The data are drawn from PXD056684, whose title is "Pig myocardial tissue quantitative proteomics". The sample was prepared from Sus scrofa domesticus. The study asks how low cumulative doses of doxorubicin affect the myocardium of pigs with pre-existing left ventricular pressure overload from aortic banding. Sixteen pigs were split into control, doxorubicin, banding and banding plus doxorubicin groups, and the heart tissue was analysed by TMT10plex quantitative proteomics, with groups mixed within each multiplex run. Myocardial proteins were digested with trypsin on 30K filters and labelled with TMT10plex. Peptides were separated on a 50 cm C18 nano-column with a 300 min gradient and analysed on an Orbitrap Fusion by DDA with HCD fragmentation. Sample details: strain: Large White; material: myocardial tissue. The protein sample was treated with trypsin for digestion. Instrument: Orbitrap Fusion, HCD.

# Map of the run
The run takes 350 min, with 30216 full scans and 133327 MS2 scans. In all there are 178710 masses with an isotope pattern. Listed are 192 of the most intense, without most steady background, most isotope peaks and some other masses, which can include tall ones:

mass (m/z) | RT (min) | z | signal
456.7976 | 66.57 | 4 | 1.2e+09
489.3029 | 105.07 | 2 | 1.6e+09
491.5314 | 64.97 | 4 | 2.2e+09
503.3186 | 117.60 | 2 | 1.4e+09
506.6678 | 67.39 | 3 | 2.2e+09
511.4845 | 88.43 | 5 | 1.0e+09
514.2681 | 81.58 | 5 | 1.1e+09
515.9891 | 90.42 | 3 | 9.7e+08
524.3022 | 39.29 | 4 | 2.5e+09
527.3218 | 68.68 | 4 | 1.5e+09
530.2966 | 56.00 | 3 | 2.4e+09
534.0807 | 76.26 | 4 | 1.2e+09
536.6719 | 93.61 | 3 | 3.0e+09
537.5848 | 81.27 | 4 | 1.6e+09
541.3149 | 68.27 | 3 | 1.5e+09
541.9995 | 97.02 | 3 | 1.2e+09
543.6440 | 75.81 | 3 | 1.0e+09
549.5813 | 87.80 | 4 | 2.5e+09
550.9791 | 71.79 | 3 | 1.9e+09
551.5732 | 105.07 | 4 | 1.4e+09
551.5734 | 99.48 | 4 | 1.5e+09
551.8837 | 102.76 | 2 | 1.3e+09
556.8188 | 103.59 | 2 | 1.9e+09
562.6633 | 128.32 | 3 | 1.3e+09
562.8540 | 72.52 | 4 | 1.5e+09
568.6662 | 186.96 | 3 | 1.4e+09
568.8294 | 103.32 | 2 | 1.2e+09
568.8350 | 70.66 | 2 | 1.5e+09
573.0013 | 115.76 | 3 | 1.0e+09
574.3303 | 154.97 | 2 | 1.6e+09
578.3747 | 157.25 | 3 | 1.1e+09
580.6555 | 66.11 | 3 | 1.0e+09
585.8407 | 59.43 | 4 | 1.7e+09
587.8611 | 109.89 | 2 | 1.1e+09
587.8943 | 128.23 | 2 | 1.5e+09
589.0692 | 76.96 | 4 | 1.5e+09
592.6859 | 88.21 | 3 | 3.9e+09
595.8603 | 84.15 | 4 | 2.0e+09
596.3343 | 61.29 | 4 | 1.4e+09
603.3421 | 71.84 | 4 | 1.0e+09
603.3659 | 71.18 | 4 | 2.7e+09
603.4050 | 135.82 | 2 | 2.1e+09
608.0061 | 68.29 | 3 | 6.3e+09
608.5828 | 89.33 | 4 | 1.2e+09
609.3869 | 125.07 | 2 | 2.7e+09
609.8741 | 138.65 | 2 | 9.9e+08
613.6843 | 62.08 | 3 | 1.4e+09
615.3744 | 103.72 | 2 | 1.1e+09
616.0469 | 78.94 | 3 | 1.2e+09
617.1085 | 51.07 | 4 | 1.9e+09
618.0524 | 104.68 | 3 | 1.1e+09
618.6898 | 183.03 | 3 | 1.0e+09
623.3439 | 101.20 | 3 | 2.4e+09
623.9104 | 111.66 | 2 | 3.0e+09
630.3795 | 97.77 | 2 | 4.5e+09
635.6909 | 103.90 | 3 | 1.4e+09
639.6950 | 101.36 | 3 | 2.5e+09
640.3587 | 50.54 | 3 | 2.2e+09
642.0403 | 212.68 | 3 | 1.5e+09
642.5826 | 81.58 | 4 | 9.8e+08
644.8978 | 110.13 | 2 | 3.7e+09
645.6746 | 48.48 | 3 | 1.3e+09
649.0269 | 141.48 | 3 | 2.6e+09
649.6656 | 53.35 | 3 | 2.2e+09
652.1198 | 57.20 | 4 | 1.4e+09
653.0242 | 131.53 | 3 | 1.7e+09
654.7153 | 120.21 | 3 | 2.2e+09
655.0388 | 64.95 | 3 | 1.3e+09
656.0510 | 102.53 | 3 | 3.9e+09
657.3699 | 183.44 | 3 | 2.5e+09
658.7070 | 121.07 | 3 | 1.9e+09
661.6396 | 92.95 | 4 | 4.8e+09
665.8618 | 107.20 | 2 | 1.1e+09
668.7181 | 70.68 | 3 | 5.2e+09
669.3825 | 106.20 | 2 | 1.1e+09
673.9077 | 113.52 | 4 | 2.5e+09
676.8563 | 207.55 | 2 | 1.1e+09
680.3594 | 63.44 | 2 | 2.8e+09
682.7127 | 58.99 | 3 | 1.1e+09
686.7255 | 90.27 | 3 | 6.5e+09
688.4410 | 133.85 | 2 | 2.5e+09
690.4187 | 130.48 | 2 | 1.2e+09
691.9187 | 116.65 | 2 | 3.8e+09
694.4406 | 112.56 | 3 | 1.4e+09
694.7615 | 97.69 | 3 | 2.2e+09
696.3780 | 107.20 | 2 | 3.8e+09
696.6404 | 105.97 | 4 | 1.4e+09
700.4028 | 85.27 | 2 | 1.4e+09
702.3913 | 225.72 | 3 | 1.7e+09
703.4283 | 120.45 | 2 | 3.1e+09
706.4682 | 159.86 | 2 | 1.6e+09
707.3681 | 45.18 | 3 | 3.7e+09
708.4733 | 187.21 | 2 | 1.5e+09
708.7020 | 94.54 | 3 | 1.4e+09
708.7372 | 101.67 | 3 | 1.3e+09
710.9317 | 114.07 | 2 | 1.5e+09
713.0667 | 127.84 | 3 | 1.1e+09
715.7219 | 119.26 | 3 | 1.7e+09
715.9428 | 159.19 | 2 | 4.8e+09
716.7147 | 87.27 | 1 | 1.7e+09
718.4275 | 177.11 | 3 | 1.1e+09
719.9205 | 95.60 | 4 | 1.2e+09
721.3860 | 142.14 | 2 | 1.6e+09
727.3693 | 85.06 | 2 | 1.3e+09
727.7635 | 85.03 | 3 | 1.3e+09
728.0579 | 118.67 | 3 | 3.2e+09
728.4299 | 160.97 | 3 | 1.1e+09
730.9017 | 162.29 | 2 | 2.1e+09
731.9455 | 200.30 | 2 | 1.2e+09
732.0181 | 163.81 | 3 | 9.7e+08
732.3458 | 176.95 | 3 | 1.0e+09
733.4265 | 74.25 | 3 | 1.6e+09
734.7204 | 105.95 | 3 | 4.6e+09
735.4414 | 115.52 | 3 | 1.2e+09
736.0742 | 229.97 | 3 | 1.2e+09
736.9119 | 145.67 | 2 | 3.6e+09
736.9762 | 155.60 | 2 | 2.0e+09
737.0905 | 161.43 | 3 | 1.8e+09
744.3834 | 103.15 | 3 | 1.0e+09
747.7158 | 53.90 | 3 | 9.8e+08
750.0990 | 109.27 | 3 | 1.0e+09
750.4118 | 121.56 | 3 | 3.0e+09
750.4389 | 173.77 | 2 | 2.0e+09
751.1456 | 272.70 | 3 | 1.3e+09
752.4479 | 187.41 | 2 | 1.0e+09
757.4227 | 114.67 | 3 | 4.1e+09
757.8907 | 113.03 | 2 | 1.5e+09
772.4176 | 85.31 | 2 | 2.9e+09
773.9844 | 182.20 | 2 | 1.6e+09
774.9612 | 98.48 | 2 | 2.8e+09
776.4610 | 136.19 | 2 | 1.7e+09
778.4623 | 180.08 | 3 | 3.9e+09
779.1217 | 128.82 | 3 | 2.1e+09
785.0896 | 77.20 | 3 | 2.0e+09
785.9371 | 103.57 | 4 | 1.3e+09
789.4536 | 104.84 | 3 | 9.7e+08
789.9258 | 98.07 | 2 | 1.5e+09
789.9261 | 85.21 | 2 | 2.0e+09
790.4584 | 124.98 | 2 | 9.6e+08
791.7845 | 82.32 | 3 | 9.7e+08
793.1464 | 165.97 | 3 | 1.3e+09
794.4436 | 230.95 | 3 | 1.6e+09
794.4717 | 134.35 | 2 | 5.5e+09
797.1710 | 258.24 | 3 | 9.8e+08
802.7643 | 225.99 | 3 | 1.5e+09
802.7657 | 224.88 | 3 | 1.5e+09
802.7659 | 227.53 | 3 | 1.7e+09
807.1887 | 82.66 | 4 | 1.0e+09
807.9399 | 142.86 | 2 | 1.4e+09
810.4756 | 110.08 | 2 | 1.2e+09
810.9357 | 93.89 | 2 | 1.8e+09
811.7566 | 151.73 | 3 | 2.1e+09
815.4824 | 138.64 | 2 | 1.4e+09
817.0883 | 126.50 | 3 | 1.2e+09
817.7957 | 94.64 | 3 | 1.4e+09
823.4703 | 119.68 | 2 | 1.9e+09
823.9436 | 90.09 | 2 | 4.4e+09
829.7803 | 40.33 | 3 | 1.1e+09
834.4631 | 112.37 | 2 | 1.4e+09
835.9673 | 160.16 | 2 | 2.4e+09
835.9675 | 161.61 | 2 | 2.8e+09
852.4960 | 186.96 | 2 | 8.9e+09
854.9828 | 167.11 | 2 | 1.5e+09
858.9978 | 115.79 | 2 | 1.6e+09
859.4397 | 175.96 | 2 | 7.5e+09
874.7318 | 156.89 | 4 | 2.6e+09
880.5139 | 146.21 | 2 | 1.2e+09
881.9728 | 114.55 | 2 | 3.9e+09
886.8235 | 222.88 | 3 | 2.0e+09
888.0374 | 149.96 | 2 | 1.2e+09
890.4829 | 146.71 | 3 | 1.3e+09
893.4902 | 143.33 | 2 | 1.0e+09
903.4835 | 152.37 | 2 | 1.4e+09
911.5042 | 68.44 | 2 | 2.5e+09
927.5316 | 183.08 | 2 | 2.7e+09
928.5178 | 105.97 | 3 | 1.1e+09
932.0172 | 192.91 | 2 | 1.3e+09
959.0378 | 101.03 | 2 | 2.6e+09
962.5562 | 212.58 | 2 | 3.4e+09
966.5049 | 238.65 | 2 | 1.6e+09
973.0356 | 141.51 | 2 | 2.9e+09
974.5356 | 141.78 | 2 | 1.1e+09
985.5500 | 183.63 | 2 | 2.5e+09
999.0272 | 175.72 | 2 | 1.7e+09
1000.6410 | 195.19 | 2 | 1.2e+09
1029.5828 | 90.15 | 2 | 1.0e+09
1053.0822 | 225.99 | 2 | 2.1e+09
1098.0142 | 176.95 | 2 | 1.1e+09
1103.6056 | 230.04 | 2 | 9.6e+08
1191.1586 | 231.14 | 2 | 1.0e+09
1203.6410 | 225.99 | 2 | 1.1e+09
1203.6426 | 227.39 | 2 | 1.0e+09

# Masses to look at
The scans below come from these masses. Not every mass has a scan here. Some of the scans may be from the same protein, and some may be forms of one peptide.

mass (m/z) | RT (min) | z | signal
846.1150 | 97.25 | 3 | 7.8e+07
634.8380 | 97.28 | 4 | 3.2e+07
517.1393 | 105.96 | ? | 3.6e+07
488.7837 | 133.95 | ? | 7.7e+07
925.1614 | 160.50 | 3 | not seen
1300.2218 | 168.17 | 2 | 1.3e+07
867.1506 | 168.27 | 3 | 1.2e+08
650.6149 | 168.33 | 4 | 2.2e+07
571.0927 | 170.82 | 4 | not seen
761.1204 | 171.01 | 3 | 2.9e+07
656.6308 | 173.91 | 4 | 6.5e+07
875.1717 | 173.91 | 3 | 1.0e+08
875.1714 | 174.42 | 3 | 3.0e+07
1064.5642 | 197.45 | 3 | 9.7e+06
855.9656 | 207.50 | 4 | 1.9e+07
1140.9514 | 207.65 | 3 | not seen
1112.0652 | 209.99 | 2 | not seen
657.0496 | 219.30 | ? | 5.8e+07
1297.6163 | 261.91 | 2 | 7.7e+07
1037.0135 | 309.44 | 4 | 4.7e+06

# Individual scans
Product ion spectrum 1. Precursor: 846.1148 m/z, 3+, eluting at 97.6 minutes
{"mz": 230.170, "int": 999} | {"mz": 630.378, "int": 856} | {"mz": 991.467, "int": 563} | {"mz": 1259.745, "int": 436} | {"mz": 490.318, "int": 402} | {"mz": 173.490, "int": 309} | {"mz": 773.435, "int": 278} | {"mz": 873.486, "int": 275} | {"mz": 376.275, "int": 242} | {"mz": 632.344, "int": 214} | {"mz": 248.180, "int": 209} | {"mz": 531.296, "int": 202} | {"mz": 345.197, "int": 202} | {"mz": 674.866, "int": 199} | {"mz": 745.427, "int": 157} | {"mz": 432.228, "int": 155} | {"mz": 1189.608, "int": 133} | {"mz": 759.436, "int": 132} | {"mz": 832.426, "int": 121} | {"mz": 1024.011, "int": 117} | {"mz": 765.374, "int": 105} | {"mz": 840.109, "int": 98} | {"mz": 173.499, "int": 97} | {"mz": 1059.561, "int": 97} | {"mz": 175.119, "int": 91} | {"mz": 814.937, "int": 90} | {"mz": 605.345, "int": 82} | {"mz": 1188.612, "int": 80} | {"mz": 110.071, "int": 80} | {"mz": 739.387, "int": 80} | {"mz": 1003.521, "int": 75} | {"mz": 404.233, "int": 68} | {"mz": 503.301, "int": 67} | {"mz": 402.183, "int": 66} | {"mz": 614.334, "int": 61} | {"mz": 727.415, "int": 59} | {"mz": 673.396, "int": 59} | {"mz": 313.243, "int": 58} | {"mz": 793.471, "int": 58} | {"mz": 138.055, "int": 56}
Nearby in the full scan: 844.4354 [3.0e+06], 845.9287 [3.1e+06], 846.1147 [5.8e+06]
Peptide call: [+229.1629]-DSVTLQWEK[+229.1629]PEC[+57.0215]DGGK[+229.1629], 99%
Protein: Titin (A0A8D1CN76)
Ion assignments:
230.170 → tag ion
991.467 → y7
490.318 → y3
773.435 → b9++
873.486 → b6
376.275 → y1
632.344 → b4
531.296 → b3
345.197 → b1
674.866 → y8++
745.427 → b5
432.228 → b2
832.426 → y10++
1024.011 → b13++
765.374 → y5
840.109 → p-H2O+++
1059.561 → b7
605.345 → y4
1188.612 → b8
739.387 → y9++
1003.521 → y13++
404.233 → a2
503.301 → a3
614.334 → b4-H2O
727.415 → b5-H2O

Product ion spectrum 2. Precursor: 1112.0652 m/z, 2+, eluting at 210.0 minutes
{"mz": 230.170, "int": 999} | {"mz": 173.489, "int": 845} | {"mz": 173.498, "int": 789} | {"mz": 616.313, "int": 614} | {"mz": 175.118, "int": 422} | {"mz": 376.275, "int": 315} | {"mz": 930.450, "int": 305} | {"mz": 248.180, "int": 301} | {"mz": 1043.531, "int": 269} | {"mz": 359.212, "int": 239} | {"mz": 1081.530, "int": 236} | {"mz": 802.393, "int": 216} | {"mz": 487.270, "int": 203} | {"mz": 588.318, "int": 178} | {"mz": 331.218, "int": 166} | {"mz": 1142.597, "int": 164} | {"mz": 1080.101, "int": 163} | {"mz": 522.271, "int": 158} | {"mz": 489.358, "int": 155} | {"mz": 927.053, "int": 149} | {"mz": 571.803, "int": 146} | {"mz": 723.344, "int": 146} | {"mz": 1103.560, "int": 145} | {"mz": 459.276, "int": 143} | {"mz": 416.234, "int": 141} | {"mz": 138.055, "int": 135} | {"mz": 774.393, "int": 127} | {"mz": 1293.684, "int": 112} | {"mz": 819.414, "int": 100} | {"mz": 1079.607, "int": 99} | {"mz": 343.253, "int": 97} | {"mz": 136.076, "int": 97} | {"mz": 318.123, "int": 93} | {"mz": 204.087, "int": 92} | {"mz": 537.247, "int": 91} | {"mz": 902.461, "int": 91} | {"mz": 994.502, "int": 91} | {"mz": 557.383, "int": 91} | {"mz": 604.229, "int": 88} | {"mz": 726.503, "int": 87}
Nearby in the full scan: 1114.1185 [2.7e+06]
Peptide call: [+229.1629]-EGAEWQLVSSAISVTTC[+57.0215]R, 99%
Protein: Titin (A0A8D1CN76)
Ion assignments:
230.170 → tag ion
616.313 → b4
175.118 → y1
930.450 → b6
1043.531 → b7
359.212 → b1
1081.530 → y10
802.393 → b5
487.270 → b3
588.318 → a4
331.218 → a1
1142.597 → b8
723.344 → y6
1103.560 → p-NH3++
459.276 → a3
416.234 → b2
774.393 → a5
1293.684 → y12
318.123 → y2-NH3
537.247 → y4
902.461 → a6
994.502 → y9

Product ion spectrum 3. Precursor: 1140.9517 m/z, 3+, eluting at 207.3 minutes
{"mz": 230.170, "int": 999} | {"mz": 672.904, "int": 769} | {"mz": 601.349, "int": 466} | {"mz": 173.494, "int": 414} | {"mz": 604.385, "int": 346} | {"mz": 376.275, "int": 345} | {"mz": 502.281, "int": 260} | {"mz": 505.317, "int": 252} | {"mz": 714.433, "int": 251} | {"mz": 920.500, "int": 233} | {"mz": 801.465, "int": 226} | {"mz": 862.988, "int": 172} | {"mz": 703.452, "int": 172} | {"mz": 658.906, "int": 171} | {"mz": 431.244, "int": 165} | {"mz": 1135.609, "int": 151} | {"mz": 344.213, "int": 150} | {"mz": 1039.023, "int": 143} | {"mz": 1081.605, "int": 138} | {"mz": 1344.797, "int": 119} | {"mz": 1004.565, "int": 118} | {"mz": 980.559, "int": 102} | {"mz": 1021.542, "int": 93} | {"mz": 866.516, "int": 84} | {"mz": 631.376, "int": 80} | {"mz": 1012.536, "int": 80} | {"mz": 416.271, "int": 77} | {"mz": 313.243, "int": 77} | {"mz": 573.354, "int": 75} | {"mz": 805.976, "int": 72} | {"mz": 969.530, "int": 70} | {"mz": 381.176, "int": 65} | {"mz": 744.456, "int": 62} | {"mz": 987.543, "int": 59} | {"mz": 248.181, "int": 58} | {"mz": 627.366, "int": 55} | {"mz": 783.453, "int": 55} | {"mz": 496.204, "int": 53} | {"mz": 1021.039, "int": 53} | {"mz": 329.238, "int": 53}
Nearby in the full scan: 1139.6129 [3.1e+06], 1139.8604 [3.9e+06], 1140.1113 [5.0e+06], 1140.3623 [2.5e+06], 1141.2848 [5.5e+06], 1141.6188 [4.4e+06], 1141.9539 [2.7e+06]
Peptide call: [+229.1629]-NSAVISWK[+229.1629]PPADDGGSWITNYVVEK[+229.1629], 99%
Protein: Titin (A0A8D1CN76)
Ion assignments:
230.170 → tag ion
672.904 → b8++
601.349 → b4
604.385 → y3
376.275 → y1
502.281 → b3
505.317 → y2
714.433 → b5
920.500 → b13++
801.465 → b6
862.988 → b12++
703.452 → y4
431.244 → b2
344.213 → b1
1039.023 → y17++
1081.605 → y7
1344.797 → b8
980.559 → y6
1021.542 → b16++ M+1
866.516 → y5
631.376 → SWK[+229.1629] internal
573.354 → a4
969.530 → b7-H2O
381.176 → PPAD internal
744.456 → ISWK[+229.1629] internal
987.543 → b7
783.453 → b6-H2O
496.204 → PPADD internal
1021.039 → b16++

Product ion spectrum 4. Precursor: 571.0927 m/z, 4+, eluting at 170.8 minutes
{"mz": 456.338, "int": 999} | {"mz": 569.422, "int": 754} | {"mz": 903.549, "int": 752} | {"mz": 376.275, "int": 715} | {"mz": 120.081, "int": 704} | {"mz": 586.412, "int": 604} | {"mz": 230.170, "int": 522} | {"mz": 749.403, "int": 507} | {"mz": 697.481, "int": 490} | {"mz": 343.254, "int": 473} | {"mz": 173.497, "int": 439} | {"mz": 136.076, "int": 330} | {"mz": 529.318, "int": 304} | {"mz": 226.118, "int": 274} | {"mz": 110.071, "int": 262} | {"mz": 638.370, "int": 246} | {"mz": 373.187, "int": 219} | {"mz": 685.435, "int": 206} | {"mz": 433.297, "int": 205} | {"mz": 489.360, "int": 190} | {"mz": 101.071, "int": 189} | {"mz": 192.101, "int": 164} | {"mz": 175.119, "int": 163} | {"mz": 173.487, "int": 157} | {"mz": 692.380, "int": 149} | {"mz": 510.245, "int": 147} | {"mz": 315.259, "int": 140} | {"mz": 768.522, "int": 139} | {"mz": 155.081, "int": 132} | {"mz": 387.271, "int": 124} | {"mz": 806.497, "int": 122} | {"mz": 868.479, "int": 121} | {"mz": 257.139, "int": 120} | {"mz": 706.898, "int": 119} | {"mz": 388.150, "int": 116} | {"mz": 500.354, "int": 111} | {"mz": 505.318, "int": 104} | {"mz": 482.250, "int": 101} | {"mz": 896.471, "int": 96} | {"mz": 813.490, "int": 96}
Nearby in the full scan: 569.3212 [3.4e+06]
Peptide call: [+229.1629]-LLLQATPQFHPGYPLK[+229.1629], 99%
Protein: Titin (A0A8D1CN76)
Ion assignments:
456.338 → b2
569.422 → b3
903.549 → y6
376.275 → y1
120.081 → F immonium
586.412 → y3
230.170 → tag ion
697.481 → b4
343.254 → b1
136.076 → Y immonium
226.118 → PQ internal
110.071 → H immonium
373.187 → PQF internal
489.360 → y2
101.071 → Q immonium
510.245 → PQFH internal
315.259 → a1
768.522 → b5
155.081 → PG internal
806.497 → y5
706.898 → y10++
Another precursor seems to contribute: [+229.1629]-LGEYGFQNALIVR, charge 3, m/z 570.32; its peaks: y1 175.119, y3 387.271, y4 500.354, b3 529.318, y6 685.435, b4 692.380, b5 749.403, y7 813.490, b6 896.471

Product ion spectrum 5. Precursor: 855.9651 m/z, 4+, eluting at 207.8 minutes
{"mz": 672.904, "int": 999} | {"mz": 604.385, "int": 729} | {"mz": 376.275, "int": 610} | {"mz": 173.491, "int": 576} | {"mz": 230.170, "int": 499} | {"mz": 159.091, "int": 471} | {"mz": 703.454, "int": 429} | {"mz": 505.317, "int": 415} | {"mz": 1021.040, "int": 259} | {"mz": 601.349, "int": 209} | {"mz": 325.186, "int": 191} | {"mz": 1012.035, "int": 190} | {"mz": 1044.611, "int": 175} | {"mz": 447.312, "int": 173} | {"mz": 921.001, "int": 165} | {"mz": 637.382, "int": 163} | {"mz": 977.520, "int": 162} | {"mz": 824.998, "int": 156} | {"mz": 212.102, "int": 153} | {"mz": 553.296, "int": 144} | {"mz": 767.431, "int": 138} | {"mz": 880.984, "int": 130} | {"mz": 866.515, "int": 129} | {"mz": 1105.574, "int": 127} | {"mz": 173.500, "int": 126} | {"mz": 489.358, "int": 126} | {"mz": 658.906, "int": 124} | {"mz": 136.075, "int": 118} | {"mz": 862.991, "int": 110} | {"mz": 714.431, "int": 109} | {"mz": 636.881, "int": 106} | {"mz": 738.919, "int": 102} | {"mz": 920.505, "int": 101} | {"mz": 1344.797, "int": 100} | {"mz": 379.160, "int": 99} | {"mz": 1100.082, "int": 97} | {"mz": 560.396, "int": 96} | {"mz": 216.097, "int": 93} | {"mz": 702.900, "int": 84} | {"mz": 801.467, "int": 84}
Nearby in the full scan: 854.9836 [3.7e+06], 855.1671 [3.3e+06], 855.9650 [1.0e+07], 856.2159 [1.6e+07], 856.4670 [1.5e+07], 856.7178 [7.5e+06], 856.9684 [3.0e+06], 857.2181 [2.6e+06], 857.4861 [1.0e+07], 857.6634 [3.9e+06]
The same neutral mass as scan 3, in a different charge state and at about the same time. Recurring here: scan 3's b12++, b13++, b16++, y1, y2, y3, y4 and y5.
Peptide call: [+229.1629]-NSAVISWK[+229.1629]PPADDGGSWITNYVVEK[+229.1629], 99%
Protein: Titin (A0A8D1CN76)
Ion assignments:
672.904 → b8++
604.385 → y3
376.275 → y1
230.170 → tag ion
159.091 → W immonium
703.454 → y4
505.317 → y2
1021.040 → b16++
601.349 → b4
1012.035 → b16-H2O++
921.001 → b13++ M+1
977.520 → b15++
866.515 → y5
1105.574 → b17-NH3++
136.075 → Y immonium
862.991 → b12++
714.431 → b5
920.505 → b13++
1344.797 → b8
379.160 → TNY internal
216.097 → TN internal
801.467 → b6

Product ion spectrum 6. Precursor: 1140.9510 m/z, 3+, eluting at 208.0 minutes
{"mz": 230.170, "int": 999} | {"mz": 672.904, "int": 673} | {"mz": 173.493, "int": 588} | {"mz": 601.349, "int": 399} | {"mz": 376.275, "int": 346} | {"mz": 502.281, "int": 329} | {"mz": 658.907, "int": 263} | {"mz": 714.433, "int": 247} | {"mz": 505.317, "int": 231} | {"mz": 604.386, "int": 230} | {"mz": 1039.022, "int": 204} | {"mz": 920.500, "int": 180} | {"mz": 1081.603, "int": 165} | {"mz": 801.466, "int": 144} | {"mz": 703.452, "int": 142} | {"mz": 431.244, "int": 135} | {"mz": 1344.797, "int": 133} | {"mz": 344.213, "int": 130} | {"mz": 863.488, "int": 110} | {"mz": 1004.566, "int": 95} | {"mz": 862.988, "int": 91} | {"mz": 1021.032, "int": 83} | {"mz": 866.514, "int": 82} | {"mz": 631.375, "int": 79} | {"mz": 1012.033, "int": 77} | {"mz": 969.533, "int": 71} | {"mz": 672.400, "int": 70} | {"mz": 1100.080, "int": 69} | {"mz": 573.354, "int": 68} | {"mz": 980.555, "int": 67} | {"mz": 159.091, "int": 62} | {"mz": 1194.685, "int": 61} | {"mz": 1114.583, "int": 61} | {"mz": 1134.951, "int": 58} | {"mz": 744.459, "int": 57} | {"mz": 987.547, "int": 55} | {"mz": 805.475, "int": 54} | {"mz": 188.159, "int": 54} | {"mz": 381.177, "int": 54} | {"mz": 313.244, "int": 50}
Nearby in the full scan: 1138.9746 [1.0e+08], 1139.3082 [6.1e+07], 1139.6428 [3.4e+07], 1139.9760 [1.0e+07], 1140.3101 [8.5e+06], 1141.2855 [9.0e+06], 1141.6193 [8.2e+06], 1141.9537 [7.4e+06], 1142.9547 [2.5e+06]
The same neutral mass as scan 5, at another charge and at about the same time. Recurring here: that scan's b12++, b13++, b16++, y1, y2, y3, y4 and y5.
Peptide call: [+229.1629]-NSAVISWK[+229.1629]PPADDGGSWITNYVVEK[+229.1629], 99%
Protein: Titin (A0A8D1CN76)
Ion assignments:
230.170 → tag ion
672.904 → b8++
601.349 → b4
376.275 → y1
502.281 → b3
714.433 → b5
505.317 → y2
604.386 → y3
1039.022 → y17++
920.500 → b13++
1081.603 → y7
801.466 → b6
703.452 → y4
431.244 → b2
1344.797 → b8
344.213 → b1
863.488 → b12++ M+1
862.988 → b12++
1021.032 → b16++
866.514 → y5
631.375 → SWK[+229.1629] internal
1012.033 → b16-H2O++
969.533 → b7-H2O
573.354 → a4
980.555 → y6
159.091 → W immonium
1194.685 → y8
1134.951 → p-H2O+++
744.459 → ISWK[+229.1629] internal
987.547 → b7
805.475 → b11++
381.177 → PPAD internal

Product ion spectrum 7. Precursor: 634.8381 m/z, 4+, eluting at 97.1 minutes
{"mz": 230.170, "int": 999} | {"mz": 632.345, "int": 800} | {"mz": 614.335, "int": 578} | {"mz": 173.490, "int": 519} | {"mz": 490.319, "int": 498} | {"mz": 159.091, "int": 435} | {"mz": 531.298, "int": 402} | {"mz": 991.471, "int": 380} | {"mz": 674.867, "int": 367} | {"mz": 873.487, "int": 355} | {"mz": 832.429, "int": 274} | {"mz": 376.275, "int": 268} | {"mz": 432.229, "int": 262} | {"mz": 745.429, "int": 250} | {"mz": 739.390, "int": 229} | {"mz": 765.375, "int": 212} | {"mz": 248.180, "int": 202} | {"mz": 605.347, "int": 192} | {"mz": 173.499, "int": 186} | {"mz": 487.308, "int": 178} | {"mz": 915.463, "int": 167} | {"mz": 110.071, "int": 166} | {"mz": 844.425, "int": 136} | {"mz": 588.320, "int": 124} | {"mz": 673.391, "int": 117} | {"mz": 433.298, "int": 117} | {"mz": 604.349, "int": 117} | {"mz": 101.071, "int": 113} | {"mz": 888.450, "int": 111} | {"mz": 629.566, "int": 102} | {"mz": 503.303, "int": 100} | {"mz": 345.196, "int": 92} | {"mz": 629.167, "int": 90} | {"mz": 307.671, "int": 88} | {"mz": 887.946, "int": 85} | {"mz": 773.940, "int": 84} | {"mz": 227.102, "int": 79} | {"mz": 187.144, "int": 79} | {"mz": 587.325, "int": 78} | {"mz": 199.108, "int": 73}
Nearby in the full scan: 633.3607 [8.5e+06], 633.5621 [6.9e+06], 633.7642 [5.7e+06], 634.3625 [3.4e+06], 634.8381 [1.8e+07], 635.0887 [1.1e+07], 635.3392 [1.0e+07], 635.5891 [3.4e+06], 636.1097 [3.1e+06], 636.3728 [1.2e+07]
Same neutral mass as scan 1, at another charge. The peaks in common include that scan's y1, y3, y4, y5, y7, y8++, y9++ and y10++.
Peptide call: [+229.1629]-DSVTLQWEK[+229.1629]PEC[+57.0215]DGGK[+229.1629], 99%
Protein: Titin (A0A8D1CN76)
Ion assignments:
230.170 → tag ion
632.345 → b4
614.335 → b4-H2O
490.319 → y3
159.091 → W immonium
531.298 → b3
991.471 → y7
674.867 → y8++
873.487 → b6
832.429 → y10++
376.275 → y1
432.229 → b2
745.429 → b5
739.390 → y9++
765.375 → y5
605.347 → y4
487.308 → EK[+229.1629] internal
588.320 → y4-NH3
673.391 → WEK[+229.1629] internal
433.298 → y2
604.349 → a4
101.071 → Q immonium
888.450 → y11-NH3++ M+1
503.303 → a3
345.196 → b1
887.946 → y11-NH3++
227.102 → PE internal
199.108 → PE-CO internal

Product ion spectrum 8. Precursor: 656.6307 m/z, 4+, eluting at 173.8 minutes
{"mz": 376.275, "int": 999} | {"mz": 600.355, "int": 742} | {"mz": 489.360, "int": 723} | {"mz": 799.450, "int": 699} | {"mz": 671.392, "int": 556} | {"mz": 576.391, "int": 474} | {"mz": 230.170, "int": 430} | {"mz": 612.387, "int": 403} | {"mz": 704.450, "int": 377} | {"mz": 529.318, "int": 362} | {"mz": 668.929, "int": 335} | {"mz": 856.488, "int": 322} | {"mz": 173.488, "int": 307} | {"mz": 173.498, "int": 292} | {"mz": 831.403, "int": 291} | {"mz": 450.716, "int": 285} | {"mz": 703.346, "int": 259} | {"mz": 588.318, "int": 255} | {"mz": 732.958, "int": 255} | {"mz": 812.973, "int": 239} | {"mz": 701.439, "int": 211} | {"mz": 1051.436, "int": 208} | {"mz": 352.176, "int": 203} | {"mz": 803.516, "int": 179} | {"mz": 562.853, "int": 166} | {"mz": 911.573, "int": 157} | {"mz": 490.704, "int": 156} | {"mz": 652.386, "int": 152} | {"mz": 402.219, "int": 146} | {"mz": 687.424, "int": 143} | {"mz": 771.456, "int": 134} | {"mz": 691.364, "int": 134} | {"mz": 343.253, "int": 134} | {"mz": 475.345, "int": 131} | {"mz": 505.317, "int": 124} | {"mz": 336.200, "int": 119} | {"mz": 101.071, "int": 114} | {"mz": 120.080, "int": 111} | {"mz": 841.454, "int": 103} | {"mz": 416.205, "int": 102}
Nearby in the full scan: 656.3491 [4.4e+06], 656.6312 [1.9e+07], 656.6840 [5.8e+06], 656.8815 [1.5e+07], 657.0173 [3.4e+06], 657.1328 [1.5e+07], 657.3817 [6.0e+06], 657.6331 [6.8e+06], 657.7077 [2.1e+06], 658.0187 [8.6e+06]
Peptide call: [+229.1629]-LGEAAQLSC[+57.0215]QIVGRPLPDIK[+229.1629], 99%
Protein: Titin (A0A8D1CN76)
Ion assignments:
376.275 → y1
600.355 → b4
489.360 → y2
799.450 → b6
671.392 → b5
230.170 → tag ion
612.387 → y9++
529.318 → b3
668.929 → y10++
856.488 → y13++
732.958 → y11++
812.973 → y12++
701.439 → y4
562.853 → y8++
911.573 → y6
771.456 → a6
343.253 → b1
101.071 → Q immonium

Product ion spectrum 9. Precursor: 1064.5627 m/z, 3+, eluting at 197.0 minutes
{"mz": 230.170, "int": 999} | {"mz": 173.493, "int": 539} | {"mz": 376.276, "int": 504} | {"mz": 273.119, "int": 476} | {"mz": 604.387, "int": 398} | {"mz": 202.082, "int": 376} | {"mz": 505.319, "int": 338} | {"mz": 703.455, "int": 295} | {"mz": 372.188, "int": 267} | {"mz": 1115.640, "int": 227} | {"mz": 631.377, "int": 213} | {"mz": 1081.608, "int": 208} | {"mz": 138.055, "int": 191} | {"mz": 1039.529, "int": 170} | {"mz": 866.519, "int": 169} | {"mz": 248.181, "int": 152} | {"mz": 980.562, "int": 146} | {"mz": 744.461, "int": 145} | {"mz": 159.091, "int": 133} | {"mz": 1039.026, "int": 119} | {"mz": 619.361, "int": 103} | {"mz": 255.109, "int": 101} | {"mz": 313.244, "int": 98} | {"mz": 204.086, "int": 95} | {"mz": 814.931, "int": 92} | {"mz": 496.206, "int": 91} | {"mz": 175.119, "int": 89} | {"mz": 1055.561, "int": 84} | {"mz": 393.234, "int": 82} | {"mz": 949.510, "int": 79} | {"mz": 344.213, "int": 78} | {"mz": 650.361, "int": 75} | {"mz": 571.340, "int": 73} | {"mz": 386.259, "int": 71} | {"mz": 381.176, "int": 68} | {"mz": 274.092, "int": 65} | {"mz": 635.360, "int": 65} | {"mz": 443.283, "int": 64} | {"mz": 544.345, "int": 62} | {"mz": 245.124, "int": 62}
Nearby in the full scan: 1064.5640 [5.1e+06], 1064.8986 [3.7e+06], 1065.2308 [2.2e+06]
Relative to scan 6, this peptide measures about 229.16 Da lighter. Recurring here: that scan's y1, y2, y3, y4, y5, y6, y7 and y17++. Moved by the same mass: scan 6's b2 to 202.082, b3 to 273.119, b4 to 372.188, b8 to 1115.640.
Peptide call: NSAVISWK[+229.1629]PPADDGGSWITNYVVEK[+229.1629], 90%
Protein: Titin (A0A8D1CN76)
Ion assignments:
230.170 → tag ion
376.276 → y1
273.119 → b3
604.387 → y3
202.082 → b2
505.319 → y2
703.455 → y4
372.188 → b4
1115.640 → b8
631.377 → SWK[+229.1629] internal
1081.608 → y7
1039.529 → y17++ M+1
866.519 → y5
980.562 → y6
744.461 → ISWK[+229.1629] internal
159.091 → W immonium
1039.026 → y17++
255.109 → b3-H2O
496.206 → PPADD internal
381.176 → PPAD internal
544.345 → WK[+229.1629] internal
245.124 → a3

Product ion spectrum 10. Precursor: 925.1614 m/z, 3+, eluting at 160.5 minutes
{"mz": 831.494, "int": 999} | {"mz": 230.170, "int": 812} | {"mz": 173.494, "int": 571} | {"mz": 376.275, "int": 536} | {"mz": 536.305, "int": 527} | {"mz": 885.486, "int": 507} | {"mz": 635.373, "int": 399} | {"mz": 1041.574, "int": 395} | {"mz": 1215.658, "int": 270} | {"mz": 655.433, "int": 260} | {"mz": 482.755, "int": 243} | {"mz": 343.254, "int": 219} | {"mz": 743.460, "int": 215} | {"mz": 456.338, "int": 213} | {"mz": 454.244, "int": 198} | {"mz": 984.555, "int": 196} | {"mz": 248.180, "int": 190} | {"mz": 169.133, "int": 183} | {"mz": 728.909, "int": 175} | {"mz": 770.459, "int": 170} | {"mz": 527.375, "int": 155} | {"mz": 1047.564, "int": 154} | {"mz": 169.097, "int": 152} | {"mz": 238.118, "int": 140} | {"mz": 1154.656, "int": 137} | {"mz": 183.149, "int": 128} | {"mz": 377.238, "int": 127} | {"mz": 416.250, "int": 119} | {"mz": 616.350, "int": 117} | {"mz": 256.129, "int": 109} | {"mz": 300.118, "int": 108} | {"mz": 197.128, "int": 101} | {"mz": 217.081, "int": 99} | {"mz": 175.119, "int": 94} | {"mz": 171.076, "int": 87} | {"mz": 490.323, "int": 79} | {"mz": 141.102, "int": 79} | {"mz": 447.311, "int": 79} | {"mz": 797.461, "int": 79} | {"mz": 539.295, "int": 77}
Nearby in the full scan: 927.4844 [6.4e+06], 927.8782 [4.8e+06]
Peptide call: [+229.1629]-IIAQN[+0.9840]DVGLSETSPASEPVVC[+57.0215]K[+229.1629], 99%
Protein: Titin (A0A8D1CN76)
Ion assignments:
831.494 → y5
230.170 → tag ion
376.275 → y1
536.305 → y2
885.486 → b6
635.373 → y3
1041.574 → b8
1215.658 → y9
655.433 → b4
343.254 → b1
456.338 → b2
984.555 → b7
169.133 → PV-CO internal
770.459 → b5
527.375 → b3
1047.564 → y7
169.097 → PA internal
238.118 → SPA-H2O internal
1154.656 → b9
416.250 → y5++
256.129 → SPA internal
197.128 → PV internal
217.081 → SE internal
141.102 → PA-CO internal

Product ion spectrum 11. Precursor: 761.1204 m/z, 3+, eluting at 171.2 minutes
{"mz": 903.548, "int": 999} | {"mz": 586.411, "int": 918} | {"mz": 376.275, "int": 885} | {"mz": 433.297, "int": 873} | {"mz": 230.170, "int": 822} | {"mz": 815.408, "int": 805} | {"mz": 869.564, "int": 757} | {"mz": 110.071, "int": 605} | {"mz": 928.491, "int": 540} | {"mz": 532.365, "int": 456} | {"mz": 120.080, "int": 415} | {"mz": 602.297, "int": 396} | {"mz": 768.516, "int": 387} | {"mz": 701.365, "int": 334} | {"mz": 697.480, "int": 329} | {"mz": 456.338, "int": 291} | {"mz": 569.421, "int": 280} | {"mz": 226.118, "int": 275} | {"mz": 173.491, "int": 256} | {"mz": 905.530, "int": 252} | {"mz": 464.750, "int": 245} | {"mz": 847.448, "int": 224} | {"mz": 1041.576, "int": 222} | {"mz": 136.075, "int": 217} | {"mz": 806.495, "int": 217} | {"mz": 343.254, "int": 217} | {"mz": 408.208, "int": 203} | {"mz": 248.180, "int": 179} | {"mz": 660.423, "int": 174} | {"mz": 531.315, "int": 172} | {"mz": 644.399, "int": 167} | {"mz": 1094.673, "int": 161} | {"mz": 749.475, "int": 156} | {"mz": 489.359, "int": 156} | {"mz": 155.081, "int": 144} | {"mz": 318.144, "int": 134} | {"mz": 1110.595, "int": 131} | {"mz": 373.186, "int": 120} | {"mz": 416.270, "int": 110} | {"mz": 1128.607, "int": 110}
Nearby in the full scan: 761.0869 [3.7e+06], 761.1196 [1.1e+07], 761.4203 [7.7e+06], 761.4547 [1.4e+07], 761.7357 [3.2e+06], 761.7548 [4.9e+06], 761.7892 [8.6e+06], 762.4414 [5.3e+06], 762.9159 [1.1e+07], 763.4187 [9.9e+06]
Same neutral mass as scan 4, in a different charge state and at about the same time. Recurring here: that scan's b3, b4, b5, y1, y2, y3, y5 and y6.
Peptide call: [+229.1629]-LLLQATPQFHPGYPLK[+229.1629], 99%
Protein: Titin (A0A8D1CN76)
Ion assignments:
903.548 → y6
586.411 → y3
376.275 → y1
230.170 → tag ion
869.564 → b6
110.071 → H immonium
120.080 → F immonium
768.516 → b5
697.480 → b4
456.338 → b2
569.421 → b3
226.118 → PQ internal
136.075 → Y immonium
806.495 → y5
343.254 → b1
1094.673 → b8
749.475 → y4
489.359 → y2
155.081 → PG internal
318.144 → PGY internal
373.186 → PQF internal
Another precursor seems to contribute: [+229.1629]-DEQVNLLSFTGSTQVGK[+229.1629], charge 3, m/z 761.09; its peaks: y2 433.297, y3 532.365, b3 602.297, y4 660.423, b4 701.365, b5 815.408, b6 928.491, b7 1041.576, b8 1128.607

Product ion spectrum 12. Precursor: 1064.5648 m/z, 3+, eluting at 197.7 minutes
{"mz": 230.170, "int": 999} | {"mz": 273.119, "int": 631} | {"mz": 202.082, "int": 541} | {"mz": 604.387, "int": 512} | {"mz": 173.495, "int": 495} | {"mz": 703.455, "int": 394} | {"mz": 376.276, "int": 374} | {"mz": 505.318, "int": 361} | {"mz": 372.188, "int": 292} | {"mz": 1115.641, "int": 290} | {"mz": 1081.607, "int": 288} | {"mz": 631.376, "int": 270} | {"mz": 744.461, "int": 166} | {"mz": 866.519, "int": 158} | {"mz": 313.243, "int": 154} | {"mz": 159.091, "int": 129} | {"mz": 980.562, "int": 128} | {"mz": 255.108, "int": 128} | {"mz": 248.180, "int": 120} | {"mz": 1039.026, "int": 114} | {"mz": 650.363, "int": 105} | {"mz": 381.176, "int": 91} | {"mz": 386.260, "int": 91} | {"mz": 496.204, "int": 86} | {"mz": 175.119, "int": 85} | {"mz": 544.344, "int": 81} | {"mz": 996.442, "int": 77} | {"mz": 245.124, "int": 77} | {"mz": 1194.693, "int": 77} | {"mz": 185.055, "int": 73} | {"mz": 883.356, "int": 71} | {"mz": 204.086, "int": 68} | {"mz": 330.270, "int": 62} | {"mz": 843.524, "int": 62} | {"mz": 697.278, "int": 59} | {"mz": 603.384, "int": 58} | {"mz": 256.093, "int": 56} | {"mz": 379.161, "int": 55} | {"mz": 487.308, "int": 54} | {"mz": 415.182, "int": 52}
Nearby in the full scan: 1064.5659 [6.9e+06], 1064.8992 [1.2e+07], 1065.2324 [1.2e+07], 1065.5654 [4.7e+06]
The same precursor as scan 9. Shared peaks include that scan's y1, y2, y3, y4, y5, y6, y7 and y17++.
Peptide call: NSAVISWK[+229.1629]PPADDGGSWITNYVVEK[+229.1629], 99%
Protein: Titin (A0A8D1CN76)
Ion assignments:
230.170 → tag ion
273.119 → b3
202.082 → b2
604.387 → y3
703.455 → y4
376.276 → y1
505.318 → y2
372.188 → b4
1115.641 → b8
1081.607 → y7
631.376 → SWK[+229.1629] internal
744.461 → ISWK[+229.1629] internal
866.519 → y5
159.091 → W immonium
980.562 → y6
255.108 → b3-H2O
1039.026 → y17++
381.176 → PPAD internal
496.204 → PPADD internal
544.344 → WK[+229.1629] internal
245.124 → a3
1194.693 → y8
185.055 → b2-NH3
256.093 → b3-NH3
379.161 → TNY internal
487.308 → y2-H2O

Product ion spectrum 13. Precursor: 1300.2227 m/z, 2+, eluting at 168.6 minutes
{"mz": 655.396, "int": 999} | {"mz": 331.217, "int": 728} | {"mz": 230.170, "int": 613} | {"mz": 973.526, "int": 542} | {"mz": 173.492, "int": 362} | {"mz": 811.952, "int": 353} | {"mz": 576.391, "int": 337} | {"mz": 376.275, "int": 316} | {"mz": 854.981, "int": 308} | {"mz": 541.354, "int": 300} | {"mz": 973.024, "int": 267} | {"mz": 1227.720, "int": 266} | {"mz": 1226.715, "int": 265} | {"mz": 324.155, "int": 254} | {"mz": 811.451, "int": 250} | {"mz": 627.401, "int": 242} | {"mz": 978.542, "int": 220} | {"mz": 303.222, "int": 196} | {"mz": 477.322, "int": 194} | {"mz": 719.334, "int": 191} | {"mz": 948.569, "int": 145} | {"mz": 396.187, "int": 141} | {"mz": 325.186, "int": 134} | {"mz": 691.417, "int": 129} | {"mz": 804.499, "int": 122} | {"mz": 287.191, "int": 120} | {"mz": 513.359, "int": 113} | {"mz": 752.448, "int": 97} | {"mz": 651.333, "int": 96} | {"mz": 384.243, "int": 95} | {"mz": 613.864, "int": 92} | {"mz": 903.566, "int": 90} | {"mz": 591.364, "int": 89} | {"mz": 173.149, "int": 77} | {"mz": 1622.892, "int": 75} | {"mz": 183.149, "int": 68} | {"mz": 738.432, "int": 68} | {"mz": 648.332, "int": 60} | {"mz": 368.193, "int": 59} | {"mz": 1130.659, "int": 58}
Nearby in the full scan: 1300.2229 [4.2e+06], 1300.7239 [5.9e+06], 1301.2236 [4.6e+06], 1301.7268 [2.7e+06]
Peptide call: [+229.1629]-TPLNPPEPPSNPPEVLDVTK[+229.1629], 99%
Protein: Titin (A0A8D1CN76)
Ion assignments:
655.396 → b4
331.217 → b1
230.170 → tag ion
973.526 → y16++ M+1
811.952 → y13++ M+1
576.391 → y3
376.275 → y1
541.354 → b3
973.024 → y16++
1227.720 → y9 M+1
1226.715 → y9
324.155 → PPE internal
811.451 → y13++
627.401 → a4
978.542 → b7
303.222 → a1
477.322 → y2
396.187 → PPSN internal
325.186 → PLN internal
691.417 → y4
804.499 → y5
513.359 → a3
752.448 → b5
651.333 → PPEVLD internal
903.566 → y6
648.332 → PLNPPE internal

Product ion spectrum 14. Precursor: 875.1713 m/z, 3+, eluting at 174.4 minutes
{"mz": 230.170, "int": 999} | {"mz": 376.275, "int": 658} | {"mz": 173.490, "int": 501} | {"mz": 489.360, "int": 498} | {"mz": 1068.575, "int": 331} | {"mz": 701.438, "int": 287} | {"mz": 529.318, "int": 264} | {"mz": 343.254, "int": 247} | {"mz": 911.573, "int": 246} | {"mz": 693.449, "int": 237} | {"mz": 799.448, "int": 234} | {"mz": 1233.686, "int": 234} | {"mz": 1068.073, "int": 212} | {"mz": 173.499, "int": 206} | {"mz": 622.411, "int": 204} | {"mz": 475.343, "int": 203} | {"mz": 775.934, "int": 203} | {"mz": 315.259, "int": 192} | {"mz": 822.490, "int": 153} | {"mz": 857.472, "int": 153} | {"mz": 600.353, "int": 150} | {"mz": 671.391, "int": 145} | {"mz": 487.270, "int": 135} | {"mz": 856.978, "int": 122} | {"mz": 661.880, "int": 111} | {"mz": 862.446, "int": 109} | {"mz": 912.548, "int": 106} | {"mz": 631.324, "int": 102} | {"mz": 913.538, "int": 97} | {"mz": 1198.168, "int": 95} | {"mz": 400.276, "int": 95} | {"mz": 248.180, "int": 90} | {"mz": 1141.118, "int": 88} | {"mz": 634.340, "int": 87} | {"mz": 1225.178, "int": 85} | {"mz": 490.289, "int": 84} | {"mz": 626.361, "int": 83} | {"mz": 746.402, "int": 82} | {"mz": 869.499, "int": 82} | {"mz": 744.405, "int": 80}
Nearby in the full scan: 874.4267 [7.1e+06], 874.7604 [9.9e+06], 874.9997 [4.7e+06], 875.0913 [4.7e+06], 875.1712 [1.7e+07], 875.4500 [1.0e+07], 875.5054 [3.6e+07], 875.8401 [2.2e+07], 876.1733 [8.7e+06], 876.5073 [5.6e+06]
The same neutral mass as scan 8, at another charge. Recurring here: scan 8's b3, b4, b5, b6, y1, y2, y4 and y6.
Peptide call: [+229.1629]-LGEAAQLSC[+57.0215]QIVGRPLPDIK[+229.1629], 99%
Protein: Titin (A0A8D1CN76)
Ion assignments:
230.170 → tag ion
376.275 → y1
489.360 → y2
1068.575 → b18++ M+1
701.438 → y4
529.318 → b3
343.254 → b1
911.573 → y6
799.448 → b6
1068.073 → b18++
315.259 → a1
600.353 → b4
671.391 → b5
400.276 → b2
1141.118 → y19++
869.499 → p-NH3+++

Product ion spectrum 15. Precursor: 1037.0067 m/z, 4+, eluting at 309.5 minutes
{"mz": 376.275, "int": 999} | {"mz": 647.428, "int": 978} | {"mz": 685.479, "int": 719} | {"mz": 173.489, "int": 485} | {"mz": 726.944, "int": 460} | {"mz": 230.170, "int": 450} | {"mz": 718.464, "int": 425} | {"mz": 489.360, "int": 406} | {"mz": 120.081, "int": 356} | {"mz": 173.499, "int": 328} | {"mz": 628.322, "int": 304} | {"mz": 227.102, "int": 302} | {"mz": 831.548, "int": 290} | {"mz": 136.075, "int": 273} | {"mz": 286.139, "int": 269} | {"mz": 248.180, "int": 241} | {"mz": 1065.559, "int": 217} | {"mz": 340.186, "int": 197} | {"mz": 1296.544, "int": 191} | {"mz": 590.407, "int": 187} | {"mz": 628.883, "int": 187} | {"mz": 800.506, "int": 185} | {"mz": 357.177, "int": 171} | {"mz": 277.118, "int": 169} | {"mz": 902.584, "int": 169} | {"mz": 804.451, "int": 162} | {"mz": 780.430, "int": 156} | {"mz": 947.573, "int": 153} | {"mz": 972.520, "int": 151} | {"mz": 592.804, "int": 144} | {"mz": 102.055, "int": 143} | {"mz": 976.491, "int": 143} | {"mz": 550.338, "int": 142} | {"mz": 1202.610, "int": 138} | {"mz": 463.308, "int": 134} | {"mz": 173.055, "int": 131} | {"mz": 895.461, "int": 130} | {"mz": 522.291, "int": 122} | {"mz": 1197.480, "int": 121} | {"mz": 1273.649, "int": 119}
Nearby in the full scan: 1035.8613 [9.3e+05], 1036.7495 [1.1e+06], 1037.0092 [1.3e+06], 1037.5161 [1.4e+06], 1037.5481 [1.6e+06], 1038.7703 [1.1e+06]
Peptide call: [+229.1629]-THTLTVMTEEQEDEGVYTC[+57.0215]VAINEVGEVETSSK[+229.1629] isolated at M+1, 60%
Protein: Titin (A0A8D1CN76), if the peptide is right
Ion assignments:
376.275 → y1
230.170 → tag ion
136.075 → Y immonium
1065.559 → y8
780.430 → y5
102.055 → E immonium
976.491 → y16++
550.338 → y3
463.308 → y2

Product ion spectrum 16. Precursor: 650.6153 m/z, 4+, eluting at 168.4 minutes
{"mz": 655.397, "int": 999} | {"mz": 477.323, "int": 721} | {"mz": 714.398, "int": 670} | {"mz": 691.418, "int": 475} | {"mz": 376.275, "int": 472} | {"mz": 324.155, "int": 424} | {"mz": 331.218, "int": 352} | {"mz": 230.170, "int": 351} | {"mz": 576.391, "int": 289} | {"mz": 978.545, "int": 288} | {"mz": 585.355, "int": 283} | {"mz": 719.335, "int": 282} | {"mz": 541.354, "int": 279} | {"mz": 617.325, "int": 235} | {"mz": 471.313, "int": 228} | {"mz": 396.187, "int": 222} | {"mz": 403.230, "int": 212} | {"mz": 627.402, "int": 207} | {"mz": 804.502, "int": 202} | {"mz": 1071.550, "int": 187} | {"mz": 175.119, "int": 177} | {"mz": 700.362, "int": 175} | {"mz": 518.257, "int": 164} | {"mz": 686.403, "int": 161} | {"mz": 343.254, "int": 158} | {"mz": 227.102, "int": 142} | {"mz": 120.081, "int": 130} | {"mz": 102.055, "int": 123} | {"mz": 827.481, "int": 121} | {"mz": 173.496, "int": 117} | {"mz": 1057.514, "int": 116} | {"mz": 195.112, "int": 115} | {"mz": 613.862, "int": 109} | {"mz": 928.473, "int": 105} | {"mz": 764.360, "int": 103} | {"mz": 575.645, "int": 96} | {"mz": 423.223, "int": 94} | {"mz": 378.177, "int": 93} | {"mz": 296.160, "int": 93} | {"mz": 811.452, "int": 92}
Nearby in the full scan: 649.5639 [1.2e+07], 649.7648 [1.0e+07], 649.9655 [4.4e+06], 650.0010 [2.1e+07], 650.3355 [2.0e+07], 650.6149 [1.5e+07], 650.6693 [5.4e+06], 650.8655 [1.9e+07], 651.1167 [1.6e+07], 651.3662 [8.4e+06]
The same neutral mass as scan 13, at another charge and at about the same time. The peaks in common include scan 13's b4, b7, y1, y2, y3, y4, y5 and y13++.
Peptide call: [+229.1629]-TPLNPPEPPSNPPEVLDVTK[+229.1629], 99%
Protein: Titin (A0A8D1CN76)
Ion assignments:
655.397 → b4
477.323 → y2
714.398 → y11++
691.418 → y4
376.275 → y1
324.155 → PPE internal
331.218 → b1
230.170 → tag ion
576.391 → y3
978.545 → b7
541.354 → b3
396.187 → PPSN internal
627.402 → a4
804.502 → y5
227.102 → PE internal
102.055 → E immonium
195.112 → PP internal
613.862 → y9++
423.223 → PPEV internal
811.452 → y13++
Another precursor seems to contribute: [+229.1629]-LQNEIEDLM[+15.9949]VDVER, charge 3, m/z 650.00; its peaks: y1 175.119, y3 403.230, b2 471.313, y4 518.257, b3 585.355, y5 617.325, y6 764.360, b5 827.481, b7 1071.550

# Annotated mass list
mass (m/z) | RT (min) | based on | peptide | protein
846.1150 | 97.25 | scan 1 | [+229.1629]-DSVTLQWEK[+229.1629]PEC[+57.0215]DGGK[+229.1629] | Titin (A0A8D1CN76)
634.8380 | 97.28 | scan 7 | [+229.1629]-DSVTLQWEK[+229.1629]PEC[+57.0215]DGGK[+229.1629] | Titin (A0A8D1CN76)
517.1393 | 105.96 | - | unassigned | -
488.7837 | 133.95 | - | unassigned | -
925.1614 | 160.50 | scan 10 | [+229.1629]-IIAQN[+0.9840]DVGLSETSPASEPVVC[+57.0215]K[+229.1629] | Titin (A0A8D1CN76)
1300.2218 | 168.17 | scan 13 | [+229.1629]-TPLNPPEPPSNPPEVLDVTK[+229.1629] | Titin (A0A8D1CN76)
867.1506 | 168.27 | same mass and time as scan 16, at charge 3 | [+229.1629]-TPLNPPEPPSNPPEVLDVTK[+229.1629] | Titin (A0A8D1CN76)
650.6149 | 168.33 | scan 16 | [+229.1629]-TPLNPPEPPSNPPEVLDVTK[+229.1629] | Titin (A0A8D1CN76)
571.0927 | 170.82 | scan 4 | [+229.1629]-LLLQATPQFHPGYPLK[+229.1629] | Titin (A0A8D1CN76)
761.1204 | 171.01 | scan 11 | [+229.1629]-LLLQATPQFHPGYPLK[+229.1629] | Titin (A0A8D1CN76)
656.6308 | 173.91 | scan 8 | [+229.1629]-LGEAAQLSC[+57.0215]QIVGRPLPDIK[+229.1629] | Titin (A0A8D1CN76)
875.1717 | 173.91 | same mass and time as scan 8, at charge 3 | [+229.1629]-LGEAAQLSC[+57.0215]QIVGRPLPDIK[+229.1629] | Titin (A0A8D1CN76)
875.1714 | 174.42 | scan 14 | [+229.1629]-LGEAAQLSC[+57.0215]QIVGRPLPDIK[+229.1629] | Titin (A0A8D1CN76)
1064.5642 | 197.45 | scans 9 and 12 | NSAVISWK[+229.1629]PPADDGGSWITNYVVEK[+229.1629] | Titin (A0A8D1CN76)
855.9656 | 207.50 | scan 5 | [+229.1629]-NSAVISWK[+229.1629]PPADDGGSWITNYVVEK[+229.1629] | Titin (A0A8D1CN76)
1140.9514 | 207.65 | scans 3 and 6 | [+229.1629]-NSAVISWK[+229.1629]PPADDGGSWITNYVVEK[+229.1629] | Titin (A0A8D1CN76)
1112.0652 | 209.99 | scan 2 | [+229.1629]-EGAEWQLVSSAISVTTC[+57.0215]R | Titin (A0A8D1CN76)
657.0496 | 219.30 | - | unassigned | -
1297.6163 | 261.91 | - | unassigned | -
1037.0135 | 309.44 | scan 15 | [+229.1629]-THTLTVMTEEQEDEGVYTC[+57.0215]VAINEVGEVETSSK[+229.1629] isolated at M+1 (uncertain) | Titin (A0A8D1CN76), if the peptide is right

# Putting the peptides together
- Scans 1, 2, 3, 4, 5, 6, 7, 8, 9, 10, 11, 12, 13, 14 and 16: 7 peptides of Titin (A0A8D1CN76). These scans cover residues 23921-23940, 24001-24022, 24042-24057, 24143-24162, 24217-24232, 24335-24359 and 24364-24381 of its 27023 residues. Scan 15 may belong here too.